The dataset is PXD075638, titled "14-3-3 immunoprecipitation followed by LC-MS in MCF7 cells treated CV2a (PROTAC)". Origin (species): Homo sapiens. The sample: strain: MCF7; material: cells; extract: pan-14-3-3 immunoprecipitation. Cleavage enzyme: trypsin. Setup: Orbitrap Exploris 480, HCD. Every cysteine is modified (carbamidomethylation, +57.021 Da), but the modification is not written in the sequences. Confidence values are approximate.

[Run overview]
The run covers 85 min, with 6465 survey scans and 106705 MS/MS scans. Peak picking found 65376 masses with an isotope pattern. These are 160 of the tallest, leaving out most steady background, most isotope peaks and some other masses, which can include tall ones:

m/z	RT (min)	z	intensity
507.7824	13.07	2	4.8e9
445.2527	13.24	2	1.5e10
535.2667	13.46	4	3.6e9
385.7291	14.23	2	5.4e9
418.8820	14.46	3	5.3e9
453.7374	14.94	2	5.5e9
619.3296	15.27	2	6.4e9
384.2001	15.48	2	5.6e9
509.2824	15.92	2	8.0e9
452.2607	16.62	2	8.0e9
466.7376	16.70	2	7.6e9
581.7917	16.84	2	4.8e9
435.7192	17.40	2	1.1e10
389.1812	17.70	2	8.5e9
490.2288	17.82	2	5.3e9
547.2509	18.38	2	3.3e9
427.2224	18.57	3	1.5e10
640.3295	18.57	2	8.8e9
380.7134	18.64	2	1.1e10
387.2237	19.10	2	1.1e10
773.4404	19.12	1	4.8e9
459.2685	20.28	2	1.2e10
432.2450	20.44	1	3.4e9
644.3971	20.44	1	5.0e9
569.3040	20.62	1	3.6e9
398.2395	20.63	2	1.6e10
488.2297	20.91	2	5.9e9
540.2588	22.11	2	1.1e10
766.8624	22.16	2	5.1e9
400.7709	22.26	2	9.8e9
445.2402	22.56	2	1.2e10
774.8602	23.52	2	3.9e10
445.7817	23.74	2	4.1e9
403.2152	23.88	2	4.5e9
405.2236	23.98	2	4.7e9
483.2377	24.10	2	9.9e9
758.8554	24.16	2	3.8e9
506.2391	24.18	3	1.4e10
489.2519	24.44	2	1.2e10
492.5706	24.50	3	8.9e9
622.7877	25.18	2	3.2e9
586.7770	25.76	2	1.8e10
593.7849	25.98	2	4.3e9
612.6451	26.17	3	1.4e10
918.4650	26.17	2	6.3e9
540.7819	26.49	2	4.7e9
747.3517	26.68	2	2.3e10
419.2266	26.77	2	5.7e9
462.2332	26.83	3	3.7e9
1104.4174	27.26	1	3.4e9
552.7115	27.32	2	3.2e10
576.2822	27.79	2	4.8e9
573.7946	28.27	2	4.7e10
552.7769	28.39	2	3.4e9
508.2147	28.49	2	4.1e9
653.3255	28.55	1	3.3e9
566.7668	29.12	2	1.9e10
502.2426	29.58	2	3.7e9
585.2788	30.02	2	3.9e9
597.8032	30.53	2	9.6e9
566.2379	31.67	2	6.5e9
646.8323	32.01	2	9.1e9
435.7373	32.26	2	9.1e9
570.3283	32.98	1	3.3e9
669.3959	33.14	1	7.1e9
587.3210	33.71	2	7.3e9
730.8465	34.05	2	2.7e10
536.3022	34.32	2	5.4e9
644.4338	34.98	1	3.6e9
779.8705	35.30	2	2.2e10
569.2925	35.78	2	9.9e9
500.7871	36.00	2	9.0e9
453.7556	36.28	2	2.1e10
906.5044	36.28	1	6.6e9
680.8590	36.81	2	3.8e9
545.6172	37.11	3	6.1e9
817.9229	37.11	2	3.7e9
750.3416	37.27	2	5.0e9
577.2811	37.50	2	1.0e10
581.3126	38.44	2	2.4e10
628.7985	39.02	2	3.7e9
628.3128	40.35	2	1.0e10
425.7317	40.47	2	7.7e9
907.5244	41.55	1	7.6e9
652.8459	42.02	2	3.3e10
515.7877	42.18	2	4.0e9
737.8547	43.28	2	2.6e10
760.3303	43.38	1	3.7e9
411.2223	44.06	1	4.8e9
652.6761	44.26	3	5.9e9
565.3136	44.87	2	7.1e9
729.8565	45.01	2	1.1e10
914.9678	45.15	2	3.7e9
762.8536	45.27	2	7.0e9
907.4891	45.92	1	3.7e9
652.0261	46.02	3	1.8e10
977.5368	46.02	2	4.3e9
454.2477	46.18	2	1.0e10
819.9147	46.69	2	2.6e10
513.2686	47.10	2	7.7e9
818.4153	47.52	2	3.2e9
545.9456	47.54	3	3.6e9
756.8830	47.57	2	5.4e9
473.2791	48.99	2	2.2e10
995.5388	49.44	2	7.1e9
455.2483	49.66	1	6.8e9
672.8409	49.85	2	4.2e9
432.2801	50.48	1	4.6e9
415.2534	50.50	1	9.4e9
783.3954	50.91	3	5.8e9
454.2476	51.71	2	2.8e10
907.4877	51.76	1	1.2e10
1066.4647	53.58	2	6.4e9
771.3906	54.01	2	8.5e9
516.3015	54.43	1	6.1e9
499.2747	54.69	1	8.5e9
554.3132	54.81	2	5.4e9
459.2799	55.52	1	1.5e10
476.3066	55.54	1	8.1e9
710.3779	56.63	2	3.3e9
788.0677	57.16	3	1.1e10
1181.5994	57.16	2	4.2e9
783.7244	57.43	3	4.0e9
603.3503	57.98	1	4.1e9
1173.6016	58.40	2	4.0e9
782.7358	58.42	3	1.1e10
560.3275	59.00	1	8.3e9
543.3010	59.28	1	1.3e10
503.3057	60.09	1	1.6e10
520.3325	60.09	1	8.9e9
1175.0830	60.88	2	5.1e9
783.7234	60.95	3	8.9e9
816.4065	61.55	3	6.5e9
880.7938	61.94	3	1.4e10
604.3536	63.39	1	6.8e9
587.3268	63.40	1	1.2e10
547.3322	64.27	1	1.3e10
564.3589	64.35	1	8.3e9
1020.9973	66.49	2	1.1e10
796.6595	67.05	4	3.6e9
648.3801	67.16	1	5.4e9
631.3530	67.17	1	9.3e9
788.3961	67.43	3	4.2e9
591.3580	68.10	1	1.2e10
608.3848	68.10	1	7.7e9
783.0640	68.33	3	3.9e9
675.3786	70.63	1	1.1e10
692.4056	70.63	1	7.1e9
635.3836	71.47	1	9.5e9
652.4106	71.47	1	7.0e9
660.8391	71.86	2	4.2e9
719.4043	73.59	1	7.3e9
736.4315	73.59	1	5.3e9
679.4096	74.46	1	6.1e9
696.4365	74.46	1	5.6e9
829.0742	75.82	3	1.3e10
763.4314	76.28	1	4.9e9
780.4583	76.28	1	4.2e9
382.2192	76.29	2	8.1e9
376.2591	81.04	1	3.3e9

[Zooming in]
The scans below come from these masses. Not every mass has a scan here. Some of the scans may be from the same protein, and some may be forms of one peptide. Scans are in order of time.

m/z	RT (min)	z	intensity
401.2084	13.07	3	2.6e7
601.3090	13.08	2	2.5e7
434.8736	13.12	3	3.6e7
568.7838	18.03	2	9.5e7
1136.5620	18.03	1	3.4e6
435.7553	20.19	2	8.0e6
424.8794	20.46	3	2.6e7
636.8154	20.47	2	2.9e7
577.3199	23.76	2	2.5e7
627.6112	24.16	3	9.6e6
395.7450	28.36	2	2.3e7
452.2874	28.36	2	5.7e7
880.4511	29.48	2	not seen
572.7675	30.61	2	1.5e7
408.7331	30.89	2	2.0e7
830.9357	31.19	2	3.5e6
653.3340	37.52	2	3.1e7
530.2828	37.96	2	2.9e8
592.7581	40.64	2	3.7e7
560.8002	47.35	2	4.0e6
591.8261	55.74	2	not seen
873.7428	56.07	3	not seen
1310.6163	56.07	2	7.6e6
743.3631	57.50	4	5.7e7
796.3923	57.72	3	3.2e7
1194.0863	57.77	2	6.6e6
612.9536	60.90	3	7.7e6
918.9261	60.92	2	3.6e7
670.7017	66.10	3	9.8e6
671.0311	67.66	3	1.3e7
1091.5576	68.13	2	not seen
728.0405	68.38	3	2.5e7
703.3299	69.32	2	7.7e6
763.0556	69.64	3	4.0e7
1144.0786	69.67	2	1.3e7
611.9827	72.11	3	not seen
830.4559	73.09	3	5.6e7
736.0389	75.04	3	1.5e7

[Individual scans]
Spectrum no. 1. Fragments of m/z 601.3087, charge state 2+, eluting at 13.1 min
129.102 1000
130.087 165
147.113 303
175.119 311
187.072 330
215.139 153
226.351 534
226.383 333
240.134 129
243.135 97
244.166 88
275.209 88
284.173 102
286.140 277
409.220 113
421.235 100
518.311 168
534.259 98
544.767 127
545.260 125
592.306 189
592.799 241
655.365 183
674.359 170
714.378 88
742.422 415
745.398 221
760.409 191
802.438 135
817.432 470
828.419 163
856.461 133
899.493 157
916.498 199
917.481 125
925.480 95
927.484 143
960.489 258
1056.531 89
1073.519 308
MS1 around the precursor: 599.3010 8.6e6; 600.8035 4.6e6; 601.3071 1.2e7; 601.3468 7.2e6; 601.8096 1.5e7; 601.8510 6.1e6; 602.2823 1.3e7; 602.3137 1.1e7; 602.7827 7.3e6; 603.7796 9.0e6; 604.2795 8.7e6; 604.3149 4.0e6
Proposed peptide: KGCNPLAQTGR, probable
From: Rhophilin-2 (RHPN2, Q8IUC4)
Fragment assignments:
175.119 → y1 +R
742.422 → y7
856.461 → y8 +N
1073.519 → y10 +GC
592.306 → prec-H2O++
592.799 → prec-NH3++

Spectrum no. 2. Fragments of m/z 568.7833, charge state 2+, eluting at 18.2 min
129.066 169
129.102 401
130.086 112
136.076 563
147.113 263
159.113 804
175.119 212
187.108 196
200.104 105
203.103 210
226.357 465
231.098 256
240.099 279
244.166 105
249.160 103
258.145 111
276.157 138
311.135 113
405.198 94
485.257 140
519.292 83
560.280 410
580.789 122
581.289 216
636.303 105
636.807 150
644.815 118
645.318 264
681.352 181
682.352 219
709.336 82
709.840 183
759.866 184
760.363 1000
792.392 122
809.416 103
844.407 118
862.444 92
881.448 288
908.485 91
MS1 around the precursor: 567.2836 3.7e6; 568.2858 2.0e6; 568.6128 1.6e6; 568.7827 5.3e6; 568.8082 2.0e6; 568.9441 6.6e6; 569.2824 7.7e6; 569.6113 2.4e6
Proposed peptide: QQAQYLEEK, confident
From: A-kinase anchor protein 13 (AKAP13, Q12802)
Fragment assignments:
147.113 → y1 +K
276.157 → y2 +E
405.198 → y3 +E
681.352 → y5 +YL
809.416 → y6 +Q
129.102 → y1-H2O
130.086 → y1-NH3
258.145 → y2-H2O
792.392 → y6-NH3
862.444 → y7-H2O
240.099 → b2-NH3
311.135 → b3-NH3
560.280 → prec-NH3++
136.076 → immonium Y

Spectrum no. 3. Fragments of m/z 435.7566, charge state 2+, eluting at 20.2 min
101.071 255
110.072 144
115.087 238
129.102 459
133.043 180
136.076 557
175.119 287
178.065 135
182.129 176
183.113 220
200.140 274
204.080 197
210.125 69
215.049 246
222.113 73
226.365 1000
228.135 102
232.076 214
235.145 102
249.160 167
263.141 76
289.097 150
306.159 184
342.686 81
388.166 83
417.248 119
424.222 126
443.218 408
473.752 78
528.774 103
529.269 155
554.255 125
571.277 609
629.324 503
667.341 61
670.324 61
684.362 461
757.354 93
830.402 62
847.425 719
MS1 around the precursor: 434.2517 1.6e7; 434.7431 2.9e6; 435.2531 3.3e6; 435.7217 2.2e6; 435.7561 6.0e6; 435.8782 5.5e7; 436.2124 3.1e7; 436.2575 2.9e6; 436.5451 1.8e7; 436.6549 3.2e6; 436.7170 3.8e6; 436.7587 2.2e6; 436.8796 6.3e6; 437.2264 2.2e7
Proposed peptide: KLPDLER, unlikely
From: DNA mismatch repair protein Msh6 (MSH6, P52701) (or a close relative), if the peptide is right
Fragment assignments:
175.119 → y1 +R
417.248 → y3 +LE
629.324 → y5 +PD
306.159 → y5-H2O++

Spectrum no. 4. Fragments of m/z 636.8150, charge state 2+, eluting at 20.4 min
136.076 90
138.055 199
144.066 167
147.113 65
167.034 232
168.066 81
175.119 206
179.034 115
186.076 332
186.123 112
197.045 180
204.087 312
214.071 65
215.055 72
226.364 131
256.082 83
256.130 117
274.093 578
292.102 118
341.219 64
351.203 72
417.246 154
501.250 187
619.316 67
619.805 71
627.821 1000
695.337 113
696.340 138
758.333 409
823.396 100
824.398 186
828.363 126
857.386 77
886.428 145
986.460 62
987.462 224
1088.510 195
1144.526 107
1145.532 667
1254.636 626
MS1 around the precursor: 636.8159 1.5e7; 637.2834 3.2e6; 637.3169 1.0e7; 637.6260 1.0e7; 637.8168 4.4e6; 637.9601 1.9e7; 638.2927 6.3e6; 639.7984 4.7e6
Proposed peptide: KGTYQYDLER, confident
From: A-kinase anchor protein 13 (AKAP13, Q12802)
Fragment assignments:
175.119 → y1 +R
417.246 → y3 +LE
695.337 → y5 +YD
823.396 → y6 +Q
986.460 → y7 +Y
1144.526 → y9 +GT
186.123 → b2 +KG
136.076 → immonium Y

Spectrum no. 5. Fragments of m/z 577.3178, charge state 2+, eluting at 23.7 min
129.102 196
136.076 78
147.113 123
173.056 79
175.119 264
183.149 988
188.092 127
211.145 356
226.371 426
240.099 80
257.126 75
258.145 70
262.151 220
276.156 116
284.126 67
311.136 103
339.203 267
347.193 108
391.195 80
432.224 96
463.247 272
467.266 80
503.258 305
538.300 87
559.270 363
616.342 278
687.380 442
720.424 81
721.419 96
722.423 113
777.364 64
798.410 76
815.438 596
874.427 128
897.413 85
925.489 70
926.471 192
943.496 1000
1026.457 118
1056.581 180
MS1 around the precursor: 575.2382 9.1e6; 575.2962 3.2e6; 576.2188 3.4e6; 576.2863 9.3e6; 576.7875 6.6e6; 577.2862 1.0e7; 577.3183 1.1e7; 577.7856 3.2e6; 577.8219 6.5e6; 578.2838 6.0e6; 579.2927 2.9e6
Proposed peptide: PIQQALAQER, confident
From: Myosin phosphatase Rho-interacting protein (MPRIP, Q6WCQ1)
Fragment assignments:
175.119 → y1 +R
432.224 → y3 +QE
503.258 → y4 +A
616.342 → y5 +L
687.380 → y6 +A
815.438 → y7 +Q
943.496 → y8 +Q
1056.581 → y9 +I
211.145 → b2 +PI
339.203 → b3 +Q
467.266 → b4 +Q
538.300 → b5 +A
722.423 → b7 +LA
798.410 → y7-NH3
925.489 → y8-H2O
926.471 → y8-NH3
463.247 → y8-H2O++
183.149 → a2
257.126 → int(QQ)

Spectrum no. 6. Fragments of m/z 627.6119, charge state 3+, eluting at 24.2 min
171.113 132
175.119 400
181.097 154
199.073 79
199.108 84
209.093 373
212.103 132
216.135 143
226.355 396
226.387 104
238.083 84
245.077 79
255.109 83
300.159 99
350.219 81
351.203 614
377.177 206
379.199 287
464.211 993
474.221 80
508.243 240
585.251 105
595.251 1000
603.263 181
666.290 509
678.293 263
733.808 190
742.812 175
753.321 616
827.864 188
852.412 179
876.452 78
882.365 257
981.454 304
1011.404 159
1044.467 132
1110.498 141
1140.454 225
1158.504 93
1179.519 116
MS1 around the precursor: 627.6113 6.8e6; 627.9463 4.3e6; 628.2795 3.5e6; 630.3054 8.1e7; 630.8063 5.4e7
Proposed peptide: EPGLESKEEESAMSSDR, confident
From: Myosin phosphatase Rho-interacting protein (MPRIP, Q6WCQ1)
Fragment assignments:
175.119 → y1 +R
377.177 → y3 +SD
464.211 → y4 +S
595.251 → y5 +M
666.290 → y6 +A
753.321 → y7 +S
882.365 → y8 +E
1011.404 → y9 +E
1140.454 → y10 +E
678.293 → y12++ +SK
742.812 → y13++ +E
827.864 → y15++ +GL
733.808 → y13-H2O++
209.093 → b2-H2O
379.199 → b4-H2O
508.243 → b5-H2O
852.412 → b8-H2O
981.454 → b9-H2O
1110.498 → b10-H2O
199.108 → a2
171.113 → int(GL)
216.135 → int(SK)
300.159 → int(GLE)
474.221 → int(ESKE)

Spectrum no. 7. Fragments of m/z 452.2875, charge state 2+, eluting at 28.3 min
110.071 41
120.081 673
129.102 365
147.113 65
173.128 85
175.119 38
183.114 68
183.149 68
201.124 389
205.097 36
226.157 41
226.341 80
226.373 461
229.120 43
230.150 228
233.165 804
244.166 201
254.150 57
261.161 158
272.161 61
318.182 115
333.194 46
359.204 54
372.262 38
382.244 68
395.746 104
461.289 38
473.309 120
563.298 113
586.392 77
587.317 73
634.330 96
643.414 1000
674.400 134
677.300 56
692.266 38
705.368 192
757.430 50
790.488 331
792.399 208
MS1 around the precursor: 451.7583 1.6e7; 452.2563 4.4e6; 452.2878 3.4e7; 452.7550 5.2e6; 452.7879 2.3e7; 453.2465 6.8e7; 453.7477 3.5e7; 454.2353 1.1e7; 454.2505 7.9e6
Proposed peptide: LFGLTKPK, confident
From: A-kinase anchor protein 13 (AKAP13, Q12802)
Fragment assignments:
147.113 → y1 +K
244.166 → y2 +P
372.262 → y3 +K
473.309 → y4 +T
586.392 → y5 +L
643.414 → y6 +G
790.488 → y7 +F
395.746 → y7++
261.161 → b2 +LF
318.182 → b3 +G
129.102 → y1-H2O
226.157 → y2-H2O
233.165 → a2
205.097 → int(FG)
230.150 → int(TK)
254.150 → int(GLT-H2O)
272.161 → int(GLT)
120.081 → immonium F

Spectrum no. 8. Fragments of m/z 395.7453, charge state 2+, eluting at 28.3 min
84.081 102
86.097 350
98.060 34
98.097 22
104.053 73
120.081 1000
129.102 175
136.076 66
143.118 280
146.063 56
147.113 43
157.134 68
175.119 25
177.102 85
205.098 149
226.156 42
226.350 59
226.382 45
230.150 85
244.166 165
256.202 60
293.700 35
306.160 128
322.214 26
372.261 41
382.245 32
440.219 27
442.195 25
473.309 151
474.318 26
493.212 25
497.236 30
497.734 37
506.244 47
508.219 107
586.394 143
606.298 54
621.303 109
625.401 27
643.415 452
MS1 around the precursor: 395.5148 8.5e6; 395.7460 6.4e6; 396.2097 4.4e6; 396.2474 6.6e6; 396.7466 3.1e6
Relative to scan 7, the neutral mass is about 113.08 Da lighter. The two peak together, so the shorter may have broken off the longer in the ion source. Recurring here: that scan's y1, y2, y3, y4, y5 and y6. Moved by the same mass: scan 7's b3 to 205.098 (b2 here).
Proposed peptide: FGLTKPK, confident
From: A-kinase anchor protein 13 (AKAP13, Q12802)
Fragment assignments:
147.113 → y1 +K
244.166 → y2 +P
372.261 → y3 +K
473.309 → y4 +T
586.394 → y5 +L
293.700 → y5++
643.415 → y6 +G
322.214 → y6++
205.098 → b2 +FG
129.102 → y1-H2O
226.156 → y2-H2O
625.401 → y6-H2O
177.102 → a2
230.150 → int(TK)
84.081 → immonium K-NH3
86.097 → immonium L/I
120.081 → immonium F

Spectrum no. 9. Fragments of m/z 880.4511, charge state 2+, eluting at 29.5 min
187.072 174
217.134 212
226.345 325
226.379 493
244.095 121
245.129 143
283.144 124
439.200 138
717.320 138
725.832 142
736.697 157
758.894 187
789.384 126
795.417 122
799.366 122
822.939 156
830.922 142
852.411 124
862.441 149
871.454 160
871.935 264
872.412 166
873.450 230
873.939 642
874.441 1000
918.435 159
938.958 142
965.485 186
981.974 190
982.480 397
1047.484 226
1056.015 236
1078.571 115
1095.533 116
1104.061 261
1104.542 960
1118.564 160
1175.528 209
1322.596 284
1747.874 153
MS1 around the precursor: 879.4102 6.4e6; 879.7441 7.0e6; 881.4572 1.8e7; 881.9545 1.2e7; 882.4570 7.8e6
Proposed peptide: DKGPFHILSSTSQTNK, probable
From: A-kinase anchor protein 13 (AKAP13, Q12802)
Fragment assignments:
852.411 → y8
965.485 → y9 +L
1078.571 → y10 +I
758.894 → y14++
822.939 → y15++ +K
795.417 → b7
283.144 → b3-H2O
871.454 → prec-H2O++
871.935 → prec-NH3++
Likely also present: YFQFQEEGKEGENR/2 at m/z 880.90, with b3 439.200, y7 789.384, y8 918.435, y10 1175.528, y11 1322.596

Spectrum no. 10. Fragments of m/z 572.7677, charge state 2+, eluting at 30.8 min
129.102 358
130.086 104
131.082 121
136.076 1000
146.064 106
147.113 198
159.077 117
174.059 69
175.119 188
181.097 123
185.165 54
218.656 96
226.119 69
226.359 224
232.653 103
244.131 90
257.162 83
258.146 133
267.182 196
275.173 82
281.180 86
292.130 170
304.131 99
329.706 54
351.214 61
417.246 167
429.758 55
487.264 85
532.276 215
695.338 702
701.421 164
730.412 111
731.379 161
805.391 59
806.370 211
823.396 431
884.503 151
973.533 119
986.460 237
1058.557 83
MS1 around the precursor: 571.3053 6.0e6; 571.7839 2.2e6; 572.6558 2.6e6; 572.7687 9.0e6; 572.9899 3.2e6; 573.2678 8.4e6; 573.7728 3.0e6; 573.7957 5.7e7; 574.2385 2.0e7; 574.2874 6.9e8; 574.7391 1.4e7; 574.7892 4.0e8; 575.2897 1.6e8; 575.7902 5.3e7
Against scan 4, this peptide measures about 128.09 Da lighter. The peaks in common include scan 4's y1, y3, y5, y6 and y7.
Proposed peptide: GTYQYDLER, confident
From: A-kinase anchor protein 13 (AKAP13, Q12802)
Fragment assignments:
175.119 → y1 +R
417.246 → y3 +LE
532.276 → y4 +D
695.338 → y5 +Y
823.396 → y6 +Q
986.460 → y7 +Y
159.077 → b2 +GT
805.391 → y6-H2O
806.370 → y6-NH3
304.131 → b3-H2O
131.082 → a2
292.130 → int(YQ)
136.076 → immonium Y

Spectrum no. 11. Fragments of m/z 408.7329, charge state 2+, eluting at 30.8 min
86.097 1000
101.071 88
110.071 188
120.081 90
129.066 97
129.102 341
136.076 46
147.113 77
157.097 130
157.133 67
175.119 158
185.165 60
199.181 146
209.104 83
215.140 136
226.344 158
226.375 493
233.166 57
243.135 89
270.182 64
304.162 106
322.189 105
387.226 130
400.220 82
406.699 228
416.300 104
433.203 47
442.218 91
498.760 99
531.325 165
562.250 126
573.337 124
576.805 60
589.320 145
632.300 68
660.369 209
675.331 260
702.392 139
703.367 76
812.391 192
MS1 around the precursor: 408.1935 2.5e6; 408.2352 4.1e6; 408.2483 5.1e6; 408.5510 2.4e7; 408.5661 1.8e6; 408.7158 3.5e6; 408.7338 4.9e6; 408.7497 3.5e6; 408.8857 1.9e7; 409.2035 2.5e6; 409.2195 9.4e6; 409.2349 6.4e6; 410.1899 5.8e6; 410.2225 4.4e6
Proposed peptide: VGEDIRK, possible
From: Eukaryotic initiation factor 4A-III (EIF4A3, P38919), if the peptide is right
Fragment assignments:
147.113 → y1 +K
416.300 → y3 +IR
531.325 → y4 +D
660.369 → y5 +E
157.097 → b2 +VG
129.102 → a2
400.220 → prec-NH3++
86.097 → immonium L/I

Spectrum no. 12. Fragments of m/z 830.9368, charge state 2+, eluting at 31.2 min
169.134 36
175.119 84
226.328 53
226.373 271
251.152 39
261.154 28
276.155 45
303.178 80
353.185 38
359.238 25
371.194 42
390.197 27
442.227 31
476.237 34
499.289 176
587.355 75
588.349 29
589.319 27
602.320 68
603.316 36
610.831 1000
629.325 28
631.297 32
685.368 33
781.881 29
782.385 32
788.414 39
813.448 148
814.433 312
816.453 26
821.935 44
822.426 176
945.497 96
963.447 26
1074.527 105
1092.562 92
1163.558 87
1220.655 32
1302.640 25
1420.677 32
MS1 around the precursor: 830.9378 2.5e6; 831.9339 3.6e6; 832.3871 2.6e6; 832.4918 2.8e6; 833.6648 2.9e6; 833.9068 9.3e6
Proposed peptide: RSQISSVNSDVEALR, possible
From: Myosin phosphatase Rho-interacting protein (MPRIP, Q6WCQ1), if the peptide is right
Fragment assignments:
175.119 → y1 +R
359.238 → y3 +AL
587.355 → y5 +VE
1074.527 → b10
1302.640 → b12 +VE
685.368 → y6-NH3
371.194 → b7-NH3++
821.935 → prec-H2O++
822.426 → prec-NH3++

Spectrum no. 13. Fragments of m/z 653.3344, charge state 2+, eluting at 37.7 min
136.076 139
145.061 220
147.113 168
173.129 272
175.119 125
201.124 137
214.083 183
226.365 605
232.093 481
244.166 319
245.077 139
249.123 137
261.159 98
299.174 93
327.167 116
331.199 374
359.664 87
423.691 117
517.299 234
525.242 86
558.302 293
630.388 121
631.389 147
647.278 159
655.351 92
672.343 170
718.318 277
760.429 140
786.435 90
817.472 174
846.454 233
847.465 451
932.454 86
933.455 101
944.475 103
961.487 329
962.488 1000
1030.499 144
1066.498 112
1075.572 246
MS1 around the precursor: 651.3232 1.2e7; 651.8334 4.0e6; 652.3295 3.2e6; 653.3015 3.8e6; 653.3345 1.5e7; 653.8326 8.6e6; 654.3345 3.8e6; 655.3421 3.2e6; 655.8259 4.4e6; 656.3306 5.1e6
Proposed peptide: SGSLDSELSVSPK, probable
From: A-kinase anchor protein 13 (AKAP13, Q12802)
Fragment assignments:
147.113 → y1 +K
244.166 → y2 +P
331.199 → y3 +S
517.299 → y5 +SV
630.388 → y6 +L
846.454 → y8 +SE
961.487 → y9 +D
145.061 → b2 +SG
232.093 → b3 +S
214.083 → b3-H2O
327.167 → b4-H2O

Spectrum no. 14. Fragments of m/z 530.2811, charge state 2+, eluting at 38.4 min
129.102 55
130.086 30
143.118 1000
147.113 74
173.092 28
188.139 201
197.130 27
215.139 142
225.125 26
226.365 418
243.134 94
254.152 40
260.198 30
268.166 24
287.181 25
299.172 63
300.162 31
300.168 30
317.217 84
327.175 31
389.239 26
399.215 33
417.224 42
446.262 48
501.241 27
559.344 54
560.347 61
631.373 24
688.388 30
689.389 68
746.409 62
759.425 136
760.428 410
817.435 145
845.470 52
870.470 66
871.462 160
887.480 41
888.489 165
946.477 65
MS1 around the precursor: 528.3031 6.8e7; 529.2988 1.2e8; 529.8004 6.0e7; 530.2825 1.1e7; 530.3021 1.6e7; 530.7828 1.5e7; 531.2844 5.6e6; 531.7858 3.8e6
Proposed peptide: none found

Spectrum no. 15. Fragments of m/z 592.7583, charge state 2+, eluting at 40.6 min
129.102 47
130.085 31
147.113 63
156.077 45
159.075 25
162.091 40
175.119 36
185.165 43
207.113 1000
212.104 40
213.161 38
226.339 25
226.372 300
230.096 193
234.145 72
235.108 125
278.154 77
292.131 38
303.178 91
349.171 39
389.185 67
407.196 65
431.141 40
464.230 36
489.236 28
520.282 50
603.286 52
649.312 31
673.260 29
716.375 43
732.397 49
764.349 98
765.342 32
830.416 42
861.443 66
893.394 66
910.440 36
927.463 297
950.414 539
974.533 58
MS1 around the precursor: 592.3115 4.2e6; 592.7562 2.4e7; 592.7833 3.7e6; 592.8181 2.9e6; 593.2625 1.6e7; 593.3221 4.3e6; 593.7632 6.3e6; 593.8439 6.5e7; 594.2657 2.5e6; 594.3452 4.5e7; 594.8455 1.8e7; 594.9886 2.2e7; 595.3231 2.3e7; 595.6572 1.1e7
Proposed peptide: SFGEDEIEMK, confident
From: Rhophilin-2 (RHPN2, Q8IUC4) (or a close relative)
Fragment assignments:
147.113 → y1 +K
278.154 → y2 +M
407.196 → y3 +E
520.282 → y4 +I
764.349 → y6 +DE
893.394 → y7 +E
950.414 → y8 +G
235.108 → b2 +SF
292.131 → b3 +G
129.102 → y1-H2O
130.085 → y1-NH3
389.185 → y3-H2O
207.113 → a2
431.141 → int(GEDE)

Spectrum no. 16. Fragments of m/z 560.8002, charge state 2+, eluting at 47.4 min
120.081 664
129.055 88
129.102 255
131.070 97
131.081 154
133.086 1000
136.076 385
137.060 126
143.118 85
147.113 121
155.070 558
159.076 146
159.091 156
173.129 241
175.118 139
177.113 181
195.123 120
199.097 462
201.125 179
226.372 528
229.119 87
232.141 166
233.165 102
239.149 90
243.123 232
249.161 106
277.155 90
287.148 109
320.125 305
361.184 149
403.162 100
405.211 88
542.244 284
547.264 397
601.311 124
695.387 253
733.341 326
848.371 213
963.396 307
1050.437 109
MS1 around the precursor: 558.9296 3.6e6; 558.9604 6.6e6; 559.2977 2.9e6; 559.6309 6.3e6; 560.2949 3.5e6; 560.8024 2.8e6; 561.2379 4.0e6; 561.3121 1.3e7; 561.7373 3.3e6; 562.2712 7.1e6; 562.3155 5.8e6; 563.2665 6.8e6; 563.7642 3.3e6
Proposed peptide: LDAELIQYR, possible
From: Golgin subfamily B member 1 (GOLGB1, Q14789), if the peptide is right
Fragment assignments:
175.118 → y1 +R
229.119 → b2 +LD
201.125 → a2
136.076 → immonium Y
Likely also present: ASDDWWEGR/2 at m/z 561.24, with b2 159.076, y2 232.141, y3 361.184, y4 547.264, y5 733.341, y6 848.371, y7 963.396

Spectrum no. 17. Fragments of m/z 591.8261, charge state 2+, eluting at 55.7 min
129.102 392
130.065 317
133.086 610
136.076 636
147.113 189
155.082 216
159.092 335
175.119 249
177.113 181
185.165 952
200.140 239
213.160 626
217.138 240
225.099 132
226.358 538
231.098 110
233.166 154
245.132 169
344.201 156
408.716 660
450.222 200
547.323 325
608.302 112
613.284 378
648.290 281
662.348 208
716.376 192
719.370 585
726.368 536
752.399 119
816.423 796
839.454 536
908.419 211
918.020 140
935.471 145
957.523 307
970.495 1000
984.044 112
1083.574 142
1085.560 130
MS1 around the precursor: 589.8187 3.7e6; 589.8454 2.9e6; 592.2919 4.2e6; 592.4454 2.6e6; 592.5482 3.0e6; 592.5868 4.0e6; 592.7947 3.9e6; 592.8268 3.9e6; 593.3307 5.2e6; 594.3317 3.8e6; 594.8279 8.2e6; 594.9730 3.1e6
Proposed peptide: VLMLLYSSEK, confident
From: Prostate tumor-overexpressed gene 1 protein (PTOV1, Q86YD1)
Fragment assignments:
147.113 → y1 +K
450.222 → y4 +SSE
613.284 → y5 +Y
726.368 → y6 +L
839.454 → y7 +L
970.495 → y8 +M
1083.574 → y9 +L
213.160 → b2 +VL
344.201 → b3 +M
129.102 → y1-H2O
185.165 → a2
136.076 → immonium Y

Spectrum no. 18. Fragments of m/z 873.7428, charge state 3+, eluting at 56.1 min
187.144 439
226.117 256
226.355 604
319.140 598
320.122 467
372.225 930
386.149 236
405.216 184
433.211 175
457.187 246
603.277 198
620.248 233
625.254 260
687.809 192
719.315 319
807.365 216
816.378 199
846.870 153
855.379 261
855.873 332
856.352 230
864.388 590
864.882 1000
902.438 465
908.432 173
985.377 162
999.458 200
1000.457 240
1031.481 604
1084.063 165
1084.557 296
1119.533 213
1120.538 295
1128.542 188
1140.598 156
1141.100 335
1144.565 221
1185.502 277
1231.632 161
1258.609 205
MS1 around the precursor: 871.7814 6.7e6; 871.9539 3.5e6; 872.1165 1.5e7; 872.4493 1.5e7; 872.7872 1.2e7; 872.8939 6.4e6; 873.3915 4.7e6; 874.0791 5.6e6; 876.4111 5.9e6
Proposed peptide: TLPCQAYVNQGENLETDQWPQK, possible
From: Prostate tumor-overexpressed gene 1 protein (PTOV1, Q86YD1), if the peptide is right
Fragment assignments:
372.225 → y3 +PQK
902.438 → y7
1031.481 → y8 +E
1144.565 → y9 +L
1258.609 → y10 +N
816.378 → b7-H2O
187.144 → a2
386.149 → int(PCQ)
457.187 → int(PCQA)
620.248 → int(PCQAY)
719.315 → int(PCQAYV)

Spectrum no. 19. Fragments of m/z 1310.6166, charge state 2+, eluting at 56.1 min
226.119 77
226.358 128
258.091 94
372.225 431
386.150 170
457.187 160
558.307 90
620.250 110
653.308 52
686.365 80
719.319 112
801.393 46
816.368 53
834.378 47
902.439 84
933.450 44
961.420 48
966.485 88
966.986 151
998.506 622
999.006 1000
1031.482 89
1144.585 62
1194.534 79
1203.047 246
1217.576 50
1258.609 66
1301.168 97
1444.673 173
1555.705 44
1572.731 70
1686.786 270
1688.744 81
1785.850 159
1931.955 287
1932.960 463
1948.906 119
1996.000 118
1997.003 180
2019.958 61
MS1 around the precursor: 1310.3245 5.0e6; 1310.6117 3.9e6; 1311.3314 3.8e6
Proposed peptide: TLPCQAYVNQGENLETDQWPQK as its M+1 isotope, confident
From: Prostate tumor-overexpressed gene 1 protein (PTOV1, Q86YD1)
Fragment assignments:
372.225 → y3 +PQK
558.307 → y4 +W
686.365 → y5 +Q
801.393 → y6 +D
902.439 → y7 +T
1031.482 → y8 +E
1258.609 → y10 +NL
1444.673 → y12 +GE
1572.731 → y13 +Q
1686.786 → y14 +N
1785.850 → y15 +V
1948.906 → y16 +Y
2019.958 → y17 +A
1203.047 → y20++ +PCQ
834.378 → b7
933.450 → b8 +V
1555.705 → y13-NH3
1194.534 → y20-NH3++
653.308 → b6-H2O
816.368 → b7-H2O
386.150 → int(PCQ)
457.187 → int(PCQA)
620.250 → int(PCQAY)
719.319 → int(PCQAYV)

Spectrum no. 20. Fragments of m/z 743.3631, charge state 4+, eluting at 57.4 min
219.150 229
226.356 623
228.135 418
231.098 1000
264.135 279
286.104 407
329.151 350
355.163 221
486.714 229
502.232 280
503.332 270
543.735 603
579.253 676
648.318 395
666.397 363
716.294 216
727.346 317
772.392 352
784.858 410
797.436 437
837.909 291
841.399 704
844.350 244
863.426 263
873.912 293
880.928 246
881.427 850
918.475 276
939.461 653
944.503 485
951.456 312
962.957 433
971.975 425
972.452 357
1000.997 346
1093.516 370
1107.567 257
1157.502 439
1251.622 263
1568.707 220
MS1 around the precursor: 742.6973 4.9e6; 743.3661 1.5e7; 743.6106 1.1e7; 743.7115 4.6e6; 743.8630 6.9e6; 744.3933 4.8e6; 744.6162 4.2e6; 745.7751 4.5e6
Proposed peptide: TELNYKNTEPVLDSDGSYFMYSKLR, confident
Fragment assignments:
503.332 → y4
666.397 → y5 +Y
797.436 → y6 +M
944.503 → y7 +F
1107.567 → y8 +Y
1251.622 → y10 +GS
727.346 → y12++ +SD
1568.707 → y13 +D
784.858 → y13++
841.399 → y14++ +L
939.461 → y16++ +PV
231.098 → b2 +TE
863.426 → b7
1093.516 → b9 +TE

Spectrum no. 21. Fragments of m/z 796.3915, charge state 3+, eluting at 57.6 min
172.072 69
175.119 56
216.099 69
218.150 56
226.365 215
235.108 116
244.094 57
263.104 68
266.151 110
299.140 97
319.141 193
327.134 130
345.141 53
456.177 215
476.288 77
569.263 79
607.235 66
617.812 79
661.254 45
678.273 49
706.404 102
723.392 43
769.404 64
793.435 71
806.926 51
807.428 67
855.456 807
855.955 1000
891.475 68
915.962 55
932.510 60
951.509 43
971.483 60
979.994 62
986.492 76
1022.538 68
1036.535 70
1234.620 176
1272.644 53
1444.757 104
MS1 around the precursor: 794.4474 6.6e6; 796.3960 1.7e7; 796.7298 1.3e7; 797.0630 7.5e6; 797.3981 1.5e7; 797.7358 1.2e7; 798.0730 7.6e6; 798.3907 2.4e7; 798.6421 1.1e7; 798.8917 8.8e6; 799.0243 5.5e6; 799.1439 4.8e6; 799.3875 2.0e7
Proposed peptide: DFTNEAPPAPLPDASASPLSPHR, confident
From: Myosin phosphatase Rho-interacting protein (MPRIP, Q6WCQ1)
Fragment assignments:
175.119 → y1 +R
706.404 → y6
793.435 → y7 +S
951.509 → y9 +SA
1022.538 → y10 +A
1234.620 → y12 +PD
617.812 → y12++
1444.757 → y14 +PL
806.926 → y16++ +PA
855.456 → y17++ +P
263.104 → b2 +DF
607.235 → b5 +TNE
678.273 → b6 +A
661.254 → b6-NH3
235.108 → a2
266.151 → int(APP)
345.141 → int(TNE)
476.288 → int(PPAPL)
807.428 → y16++ 13C
855.955 → y17++ 13C

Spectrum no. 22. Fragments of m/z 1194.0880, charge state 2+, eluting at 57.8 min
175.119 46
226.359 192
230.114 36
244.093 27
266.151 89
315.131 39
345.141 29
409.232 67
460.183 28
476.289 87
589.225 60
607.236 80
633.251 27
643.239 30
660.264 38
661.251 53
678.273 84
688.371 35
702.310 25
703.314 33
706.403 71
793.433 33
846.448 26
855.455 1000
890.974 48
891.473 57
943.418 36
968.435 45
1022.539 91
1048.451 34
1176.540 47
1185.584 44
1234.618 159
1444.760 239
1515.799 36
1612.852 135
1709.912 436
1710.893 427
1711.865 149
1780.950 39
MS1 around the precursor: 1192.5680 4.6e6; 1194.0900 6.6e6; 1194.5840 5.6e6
Same neutral mass as scan 21, at another charge and at about the same time. Shared peaks include that scan's b6, y1, y6, y7, y10, y12, y14 and y17++.
Proposed peptide: DFTNEAPPAPLPDASASPLSPHR, confident
From: Myosin phosphatase Rho-interacting protein (MPRIP, Q6WCQ1)
Fragment assignments:
175.119 → y1 +R
409.232 → y3 +PH
706.403 → y6 +PLS
793.433 → y7 +S
1022.539 → y10 +ASA
1234.618 → y12 +PD
1444.760 → y14 +PL
1515.799 → y15 +A
1612.852 → y16 +P
1709.912 → y17 +P
855.455 → y17++
1780.950 → y18 +A
890.974 → y18++
607.236 → b5
678.273 → b6 +A
943.418 → b9 +PPA
460.183 → b4-H2O
589.225 → b5-H2O
660.264 → b6-H2O
661.251 → b6-NH3
1185.584 → prec-NH3++
230.114 → int(ASA)
244.093 → int(NE)
266.151 → int(APP)
315.131 → int(NEA)
345.141 → int(TNE)
476.289 → int(PPAPL)
891.473 → y18++ 13C

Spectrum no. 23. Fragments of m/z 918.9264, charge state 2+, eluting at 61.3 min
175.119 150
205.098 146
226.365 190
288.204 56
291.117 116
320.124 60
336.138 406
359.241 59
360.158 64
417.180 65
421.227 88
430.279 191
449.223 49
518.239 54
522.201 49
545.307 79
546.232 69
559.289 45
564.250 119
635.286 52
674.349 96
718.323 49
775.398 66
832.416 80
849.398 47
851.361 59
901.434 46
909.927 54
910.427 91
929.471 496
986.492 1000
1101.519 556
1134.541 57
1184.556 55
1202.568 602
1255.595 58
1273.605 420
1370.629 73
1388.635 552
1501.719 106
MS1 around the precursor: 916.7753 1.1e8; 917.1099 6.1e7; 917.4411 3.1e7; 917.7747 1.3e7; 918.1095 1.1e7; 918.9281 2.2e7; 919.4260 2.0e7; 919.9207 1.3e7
Proposed peptide: FGMLDATDGPGTEDAALR, confident
From: Myosin phosphatase Rho-interacting protein (MPRIP, Q6WCQ1)
Fragment assignments:
175.119 → y1 +R
288.204 → y2 +L
359.241 → y3 +A
430.279 → y4 +A
545.307 → y5 +D
674.349 → y6 +E
775.398 → y7 +T
832.416 → y8 +G
929.471 → y9 +P
986.492 → y10 +G
1101.519 → y11 +D
1202.568 → y12 +T
1273.605 → y13 +A
1388.635 → y14 +D
1501.719 → y15 +L
205.098 → b2 +FG
336.138 → b3 +M
449.223 → b4 +L
564.250 → b5 +D
635.286 → b6 +A
851.361 → b8 +TD
1184.556 → y12-H2O
1255.595 → y13-H2O
1370.629 → y14-H2O
718.323 → b7-H2O
421.227 → a4
909.927 → prec-H2O++
360.158 → int(MLD)
417.180 → int(GMLD)
910.427 → prec-H2O++ 13C

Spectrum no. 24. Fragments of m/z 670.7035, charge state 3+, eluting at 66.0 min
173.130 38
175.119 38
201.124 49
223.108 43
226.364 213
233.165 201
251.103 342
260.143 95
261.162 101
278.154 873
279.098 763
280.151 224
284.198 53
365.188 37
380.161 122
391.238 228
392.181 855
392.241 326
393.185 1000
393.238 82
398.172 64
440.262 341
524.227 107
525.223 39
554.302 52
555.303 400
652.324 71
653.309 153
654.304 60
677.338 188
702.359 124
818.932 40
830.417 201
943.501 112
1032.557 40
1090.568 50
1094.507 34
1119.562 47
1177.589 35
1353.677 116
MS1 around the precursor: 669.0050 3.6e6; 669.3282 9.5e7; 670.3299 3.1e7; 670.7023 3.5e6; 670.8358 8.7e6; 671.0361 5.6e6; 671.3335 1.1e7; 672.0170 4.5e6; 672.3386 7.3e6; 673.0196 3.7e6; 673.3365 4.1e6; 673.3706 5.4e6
Proposed peptide: IFIGLIPHDQGNFVNGIR, probable
From: Prostate tumor-overexpressed gene 1 protein (PTOV1, Q86YD1)
Fragment assignments:
175.119 → y1 +R
1119.562 → y10
1353.677 → y12 +PH
677.338 → y12++
818.932 → y15++ +GLI
261.162 → b2 +IF
233.165 → a2

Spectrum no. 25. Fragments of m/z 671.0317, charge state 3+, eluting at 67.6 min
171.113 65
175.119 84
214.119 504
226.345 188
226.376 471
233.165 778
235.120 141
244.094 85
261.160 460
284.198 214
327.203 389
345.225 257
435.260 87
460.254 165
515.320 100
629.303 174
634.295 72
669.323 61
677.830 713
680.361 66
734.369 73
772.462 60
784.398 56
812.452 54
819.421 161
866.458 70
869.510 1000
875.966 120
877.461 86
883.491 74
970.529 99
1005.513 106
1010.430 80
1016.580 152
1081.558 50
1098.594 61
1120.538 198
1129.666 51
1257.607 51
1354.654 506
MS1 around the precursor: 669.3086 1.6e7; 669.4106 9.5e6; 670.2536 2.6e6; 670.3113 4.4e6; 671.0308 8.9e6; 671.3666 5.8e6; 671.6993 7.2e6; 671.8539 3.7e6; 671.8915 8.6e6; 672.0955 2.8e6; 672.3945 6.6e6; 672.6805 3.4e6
Compared with scan 24, the neutral mass is about 0.98 Da heavier. The peaks in common include scan 24's b2 and y1. Shifted by that mass, divided by the ion's charge: that scan's y10 to 1120.538, y12 to 1354.654, y12++ to 677.830, y15++ to 819.421.
Proposed peptide: IFIGLIPHDQGNFVN[Deamidated]GIR, confident
From: Prostate tumor-overexpressed gene 1 protein (PTOV1, Q86YD1)
Fragment assignments:
175.119 → y1 +R
345.225 → y3 +GI
460.254 → y4 +N[Deamidated]
877.461 → y8
1005.513 → y9 +Q
1120.538 → y10 +D
1257.607 → y11 +H
629.303 → y11++
1354.654 → y12 +P
677.830 → y12++
734.369 → y13++ +I
819.421 → y15++ +GL
875.966 → y16++ +I
261.160 → b2 +IF
669.323 → y12-NH3++
233.165 → a2
171.113 → int(IG)
235.120 → int(PH)
244.094 → int(DQ)
284.198 → int(IGL)

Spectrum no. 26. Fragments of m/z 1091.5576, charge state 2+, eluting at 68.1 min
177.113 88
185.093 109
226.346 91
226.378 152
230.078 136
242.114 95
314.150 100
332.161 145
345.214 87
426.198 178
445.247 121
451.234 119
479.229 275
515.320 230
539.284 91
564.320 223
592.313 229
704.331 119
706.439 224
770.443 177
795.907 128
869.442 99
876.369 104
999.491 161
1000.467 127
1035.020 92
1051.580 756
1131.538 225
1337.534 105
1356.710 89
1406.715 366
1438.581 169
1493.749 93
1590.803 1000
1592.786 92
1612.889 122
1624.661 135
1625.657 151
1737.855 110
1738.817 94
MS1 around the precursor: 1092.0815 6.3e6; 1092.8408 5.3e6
Proposed peptide: IPSFFPSPEEPPSPSAPSIAK, probable
From: A-kinase anchor protein 13 (AKAP13, Q12802)
Fragment assignments:
515.320 → y5
770.443 → y8 +PSA
1051.580 → y11 +PPS
1406.715 → y14 +PEE
1493.749 → y15 +S
1590.803 → y16 +P
795.907 → y16++
869.442 → y17++ +F
1035.020 → y20++ +PSF
445.247 → b4
592.313 → b5 +F
1131.538 → b10
564.320 → a5
185.093 → int(PS)
314.150 → int(PSF-H2O)
332.161 → int(PSF)
479.229 → int(PSFF)

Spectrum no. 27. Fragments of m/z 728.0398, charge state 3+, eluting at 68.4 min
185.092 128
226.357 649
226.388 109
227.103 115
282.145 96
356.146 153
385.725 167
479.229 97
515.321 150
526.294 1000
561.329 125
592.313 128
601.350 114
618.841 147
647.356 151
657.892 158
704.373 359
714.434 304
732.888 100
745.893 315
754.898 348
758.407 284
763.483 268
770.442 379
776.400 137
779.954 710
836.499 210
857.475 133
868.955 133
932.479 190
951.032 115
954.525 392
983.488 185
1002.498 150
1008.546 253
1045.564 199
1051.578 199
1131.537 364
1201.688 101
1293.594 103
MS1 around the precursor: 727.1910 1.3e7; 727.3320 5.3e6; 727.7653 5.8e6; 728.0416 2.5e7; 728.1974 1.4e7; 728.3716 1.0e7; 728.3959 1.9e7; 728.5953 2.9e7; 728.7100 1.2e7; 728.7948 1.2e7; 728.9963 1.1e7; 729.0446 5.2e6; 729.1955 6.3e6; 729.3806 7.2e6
The same neutral mass as scan 26, at another charge and at about the same time. Shared peaks include that scan's b5, b10, y5, y8 and y11.
Proposed peptide: IPSFFPSPEEPPSPSAPSIAK, probable
From: A-kinase anchor protein 13 (AKAP13, Q12802)
Fragment assignments:
515.321 → y5
770.442 → y8 +PSA
385.725 → y8++
857.475 → y9 +S
954.525 → y10 +P
1051.578 → y11 +P
526.294 → y11++
592.313 → b5
776.400 → b7 +PS
1002.498 → b9 +PE
1131.537 → b10 +E
282.145 → int(PSP)
356.146 → int(PEE)
479.229 → int(PSFF)

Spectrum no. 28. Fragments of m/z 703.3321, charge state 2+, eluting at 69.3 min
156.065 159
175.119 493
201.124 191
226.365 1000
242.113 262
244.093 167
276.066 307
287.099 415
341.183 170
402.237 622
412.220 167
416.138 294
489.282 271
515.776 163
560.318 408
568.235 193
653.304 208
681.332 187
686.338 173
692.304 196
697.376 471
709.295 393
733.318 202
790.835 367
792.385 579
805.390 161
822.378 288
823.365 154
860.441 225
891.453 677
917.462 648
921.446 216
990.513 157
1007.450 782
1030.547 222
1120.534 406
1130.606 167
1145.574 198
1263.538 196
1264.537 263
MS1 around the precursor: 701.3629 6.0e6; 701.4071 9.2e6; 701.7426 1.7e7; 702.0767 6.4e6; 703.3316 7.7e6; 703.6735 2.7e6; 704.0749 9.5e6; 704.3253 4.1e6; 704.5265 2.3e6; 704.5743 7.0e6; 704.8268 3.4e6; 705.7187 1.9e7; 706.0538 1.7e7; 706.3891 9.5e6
Proposed peptide: [Acetyl]-SGGGDVVCTGWLR, probable
From: GRB2-associated-binding protein 2 (GAB2, Q9UQC2)
Fragment assignments:
175.119 → y1 +R
792.385 → y6
891.453 → y7 +V
990.513 → y8 +V
244.093 → b3 +[Acetyl]-SGG
416.138 → b5 +GD

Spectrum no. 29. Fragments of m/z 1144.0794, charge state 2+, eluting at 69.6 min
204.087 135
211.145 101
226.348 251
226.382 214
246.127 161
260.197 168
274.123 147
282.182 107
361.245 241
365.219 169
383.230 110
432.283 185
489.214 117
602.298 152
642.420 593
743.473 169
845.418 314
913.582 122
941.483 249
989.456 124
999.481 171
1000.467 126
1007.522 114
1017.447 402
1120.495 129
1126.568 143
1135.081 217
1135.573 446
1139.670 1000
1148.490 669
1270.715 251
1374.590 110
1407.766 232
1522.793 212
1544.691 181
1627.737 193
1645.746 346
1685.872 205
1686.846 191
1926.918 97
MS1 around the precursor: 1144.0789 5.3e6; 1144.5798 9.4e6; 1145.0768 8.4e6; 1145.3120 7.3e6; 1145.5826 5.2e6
Proposed peptide: CLSQLYDHMPEGLTPLATLK, confident
From: Rhophilin-2 (RHPN2, Q8IUC4) (or a close relative)
Fragment assignments:
260.197 → y2 +LK
361.245 → y3 +T
432.283 → y4 +A
642.420 → y6 +PL
743.473 → y7 +T
913.582 → y9 +GL
1139.670 → y11 +PE
1270.715 → y12 +M
1407.766 → y13 +H
1522.793 → y14 +D
1685.872 → y15 +Y
1007.522 → y18++ +SQL
274.123 → b2 +CL
489.214 → b4 +SQ
602.298 → b5 +L
1017.447 → b8 +YDH
1148.490 → b9 +M
1374.590 → b11 +PE
1544.691 → b13 +GL
1645.746 → b14 +T
1926.918 → b17 +PLA
1627.737 → b14-H2O
246.127 → a2
989.456 → a8
1120.495 → a9
1135.081 → prec-H2O++
1135.573 → prec-NH3++
211.145 → int(PL)
282.182 → int(PLA)
383.230 → int(TPLA)

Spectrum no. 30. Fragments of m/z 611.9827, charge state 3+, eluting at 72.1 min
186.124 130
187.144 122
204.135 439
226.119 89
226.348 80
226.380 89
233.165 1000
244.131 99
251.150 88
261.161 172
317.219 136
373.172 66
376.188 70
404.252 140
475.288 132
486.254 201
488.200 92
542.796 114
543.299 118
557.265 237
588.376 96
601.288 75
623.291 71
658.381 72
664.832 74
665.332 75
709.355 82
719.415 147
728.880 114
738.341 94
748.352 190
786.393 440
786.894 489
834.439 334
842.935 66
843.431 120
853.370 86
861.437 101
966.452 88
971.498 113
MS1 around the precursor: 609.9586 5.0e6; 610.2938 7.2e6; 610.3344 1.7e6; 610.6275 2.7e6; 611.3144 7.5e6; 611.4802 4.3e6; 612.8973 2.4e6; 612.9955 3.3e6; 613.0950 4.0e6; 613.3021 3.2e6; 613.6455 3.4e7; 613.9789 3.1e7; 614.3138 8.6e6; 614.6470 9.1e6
Proposed peptide: no reliable match

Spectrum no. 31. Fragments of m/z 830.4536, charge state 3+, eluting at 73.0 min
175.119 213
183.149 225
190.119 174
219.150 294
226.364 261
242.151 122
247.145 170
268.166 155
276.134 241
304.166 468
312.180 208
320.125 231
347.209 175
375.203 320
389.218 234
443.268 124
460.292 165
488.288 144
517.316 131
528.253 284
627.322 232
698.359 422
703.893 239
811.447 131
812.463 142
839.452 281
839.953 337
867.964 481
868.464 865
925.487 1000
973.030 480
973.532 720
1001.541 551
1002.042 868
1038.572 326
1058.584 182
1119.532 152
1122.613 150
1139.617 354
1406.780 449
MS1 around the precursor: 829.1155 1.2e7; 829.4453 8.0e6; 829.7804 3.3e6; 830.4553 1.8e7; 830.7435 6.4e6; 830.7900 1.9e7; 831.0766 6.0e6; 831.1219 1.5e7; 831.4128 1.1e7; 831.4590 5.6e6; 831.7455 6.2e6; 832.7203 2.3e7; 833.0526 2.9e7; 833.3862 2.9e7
Proposed peptide: VFGALGPIGPSSPGLTLGGLAVSEHR, confident
From: Prostate tumor-overexpressed gene 1 protein (PTOV1, Q86YD1)
Fragment assignments:
175.119 → y1 +R
312.180 → y2 +H
528.253 → y4 +SE
627.322 → y5 +V
698.359 → y6 +A
811.447 → y7 +L
868.464 → y8 +G
925.487 → y9 +G
1038.572 → y10 +L
1139.617 → y11 +T
1406.780 → y14 +PGL
703.893 → y14++
839.452 → y17++ +PSS
867.964 → y18++ +G
973.030 → y20++ +PI
1001.541 → y21++ +G
247.145 → b2 +VF
304.166 → b3 +G
375.203 → b4 +A
488.288 → b5 +L
812.463 → b9
219.150 → a2
347.209 → a4
460.292 → a5
242.151 → int(GAL)
268.166 → int(LGP)
276.134 → int(FGA)
389.218 → int(FGAL)
839.953 → y17++ 13C
973.532 → y20++ 13C
1002.042 → y21++ 13C

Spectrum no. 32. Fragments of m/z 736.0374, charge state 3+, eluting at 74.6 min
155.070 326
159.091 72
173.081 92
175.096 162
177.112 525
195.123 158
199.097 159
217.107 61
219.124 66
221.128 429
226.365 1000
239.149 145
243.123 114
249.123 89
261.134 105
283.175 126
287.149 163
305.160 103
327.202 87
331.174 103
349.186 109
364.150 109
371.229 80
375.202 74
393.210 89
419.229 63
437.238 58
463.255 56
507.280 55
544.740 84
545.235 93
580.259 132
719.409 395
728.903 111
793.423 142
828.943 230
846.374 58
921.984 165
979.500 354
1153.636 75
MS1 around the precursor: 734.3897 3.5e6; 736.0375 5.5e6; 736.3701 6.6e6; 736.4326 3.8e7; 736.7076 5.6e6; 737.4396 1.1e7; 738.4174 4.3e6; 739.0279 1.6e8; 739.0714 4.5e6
Proposed peptide: TFDWAEFRPIQQALAQER, probable
From: Myosin phosphatase Rho-interacting protein (MPRIP, Q6WCQ1)
Fragment assignments:
1153.636 → y10
728.903 → y12++ +FR
793.423 → y13++ +E
828.943 → y14++ +A
921.984 → y15++ +W
979.500 → y16++ +D
249.123 → b2 +TF
364.150 → b3 +D
243.123 → y4-H2O++
221.128 → a2
159.091 → immonium W

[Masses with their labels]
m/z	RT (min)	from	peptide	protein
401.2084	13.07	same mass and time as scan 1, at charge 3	KGCNPLAQTGR	RHPN2
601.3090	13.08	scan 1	KGCNPLAQTGR	RHPN2
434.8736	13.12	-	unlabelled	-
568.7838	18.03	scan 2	QQAQYLEEK	AKAP13
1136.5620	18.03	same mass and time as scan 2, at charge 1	QQAQYLEEK	AKAP13
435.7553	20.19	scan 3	KLPDLER (only a guess)	MSH6 (or a close relative), if the peptide is right
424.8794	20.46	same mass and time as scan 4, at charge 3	KGTYQYDLER	AKAP13
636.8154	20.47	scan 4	KGTYQYDLER	AKAP13
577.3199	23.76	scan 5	PIQQALAQER	MPRIP
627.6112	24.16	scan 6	EPGLESKEEESAMSSDR	MPRIP
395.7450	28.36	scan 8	FGLTKPK	AKAP13
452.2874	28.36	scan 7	LFGLTKPK	AKAP13
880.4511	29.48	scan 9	DKGPFHILSSTSQTNK	AKAP13
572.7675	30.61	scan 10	GTYQYDLER	AKAP13
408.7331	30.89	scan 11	VGEDIRK (uncertain)	EIF4A3, if the peptide is right
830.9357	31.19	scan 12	RSQISSVNSDVEALR (only a guess)	MPRIP, if the peptide is right
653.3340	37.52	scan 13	SGSLDSELSVSPK	AKAP13
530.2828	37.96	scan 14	unlabelled	-
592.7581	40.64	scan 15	SFGEDEIEMK	RHPN2 (or a close relative)
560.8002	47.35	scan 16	LDAELIQYR (only a guess)	GOLGB1, if the peptide is right
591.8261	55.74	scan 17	VLMLLYSSEK	PTOV1
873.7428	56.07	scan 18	TLPCQAYVNQGENLETDQWPQK (uncertain)	PTOV1, if the peptide is right
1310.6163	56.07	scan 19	TLPCQAYVNQGENLETDQWPQK as its M+1 isotope	PTOV1
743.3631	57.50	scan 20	TELNYKNTEPVLDSDGSYFMYSKLR	-
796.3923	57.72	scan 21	DFTNEAPPAPLPDASASPLSPHR	MPRIP
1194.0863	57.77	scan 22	DFTNEAPPAPLPDASASPLSPHR	MPRIP
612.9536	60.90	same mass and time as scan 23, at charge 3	FGMLDATDGPGTEDAALR	MPRIP
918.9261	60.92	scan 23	FGMLDATDGPGTEDAALR	MPRIP
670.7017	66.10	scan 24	IFIGLIPHDQGNFVNGIR	PTOV1
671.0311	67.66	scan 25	IFIGLIPHDQGNFVN[Deamidated]GIR	PTOV1
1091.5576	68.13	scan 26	IPSFFPSPEEPPSPSAPSIAK	AKAP13
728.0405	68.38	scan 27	IPSFFPSPEEPPSPSAPSIAK	AKAP13
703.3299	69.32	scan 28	[Acetyl]-SGGGDVVCTGWLR	GAB2
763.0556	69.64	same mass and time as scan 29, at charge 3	CLSQLYDHMPEGLTPLATLK	RHPN2 (or a close relative)
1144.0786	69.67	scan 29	CLSQLYDHMPEGLTPLATLK	RHPN2 (or a close relative)
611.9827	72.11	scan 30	unlabelled	-
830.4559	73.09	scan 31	VFGALGPIGPSSPGLTLGGLAVSEHR	PTOV1
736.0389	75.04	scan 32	TFDWAEFRPIQQALAQER	MPRIP

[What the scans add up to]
- Scans 1, 15 and 29: 3 peptides of Rhophilin-2 (RHPN2, Q8IUC4). These scans cover residues 23-33, 381-400 and 580-589 of its 686 residues. 2 of the peptides could also come from a close relative.
- Scans 2, 4, 7, 8, 9, 10, 13, 26 and 27: 8 peptides of A-kinase anchor protein 13 (AKAP13, Q12802). These scans cover residues 2590-2598, 2644-2653, 2697-2730, 2740-2755 and 2773-2780 of its 2813 residues.
- Scans 5, 6, 21, 22, 23 and 32: 5 peptides of Myosin phosphatase Rho-interacting protein (MPRIP, Q6WCQ1). These scans cover residues 238-254, 346-368, 542-559 and 596-613 of its 1025 residues. Scan 12 may belong here too.
- Scans 17, 19, 24, 25 and 31: 4 peptides of Prostate tumor-overexpressed gene 1 protein (PTOV1, Q86YD1). These scans cover residues 62-87, 118-139, 363-372 and 374-391 of its 416 residues. Scan 18 may belong here too.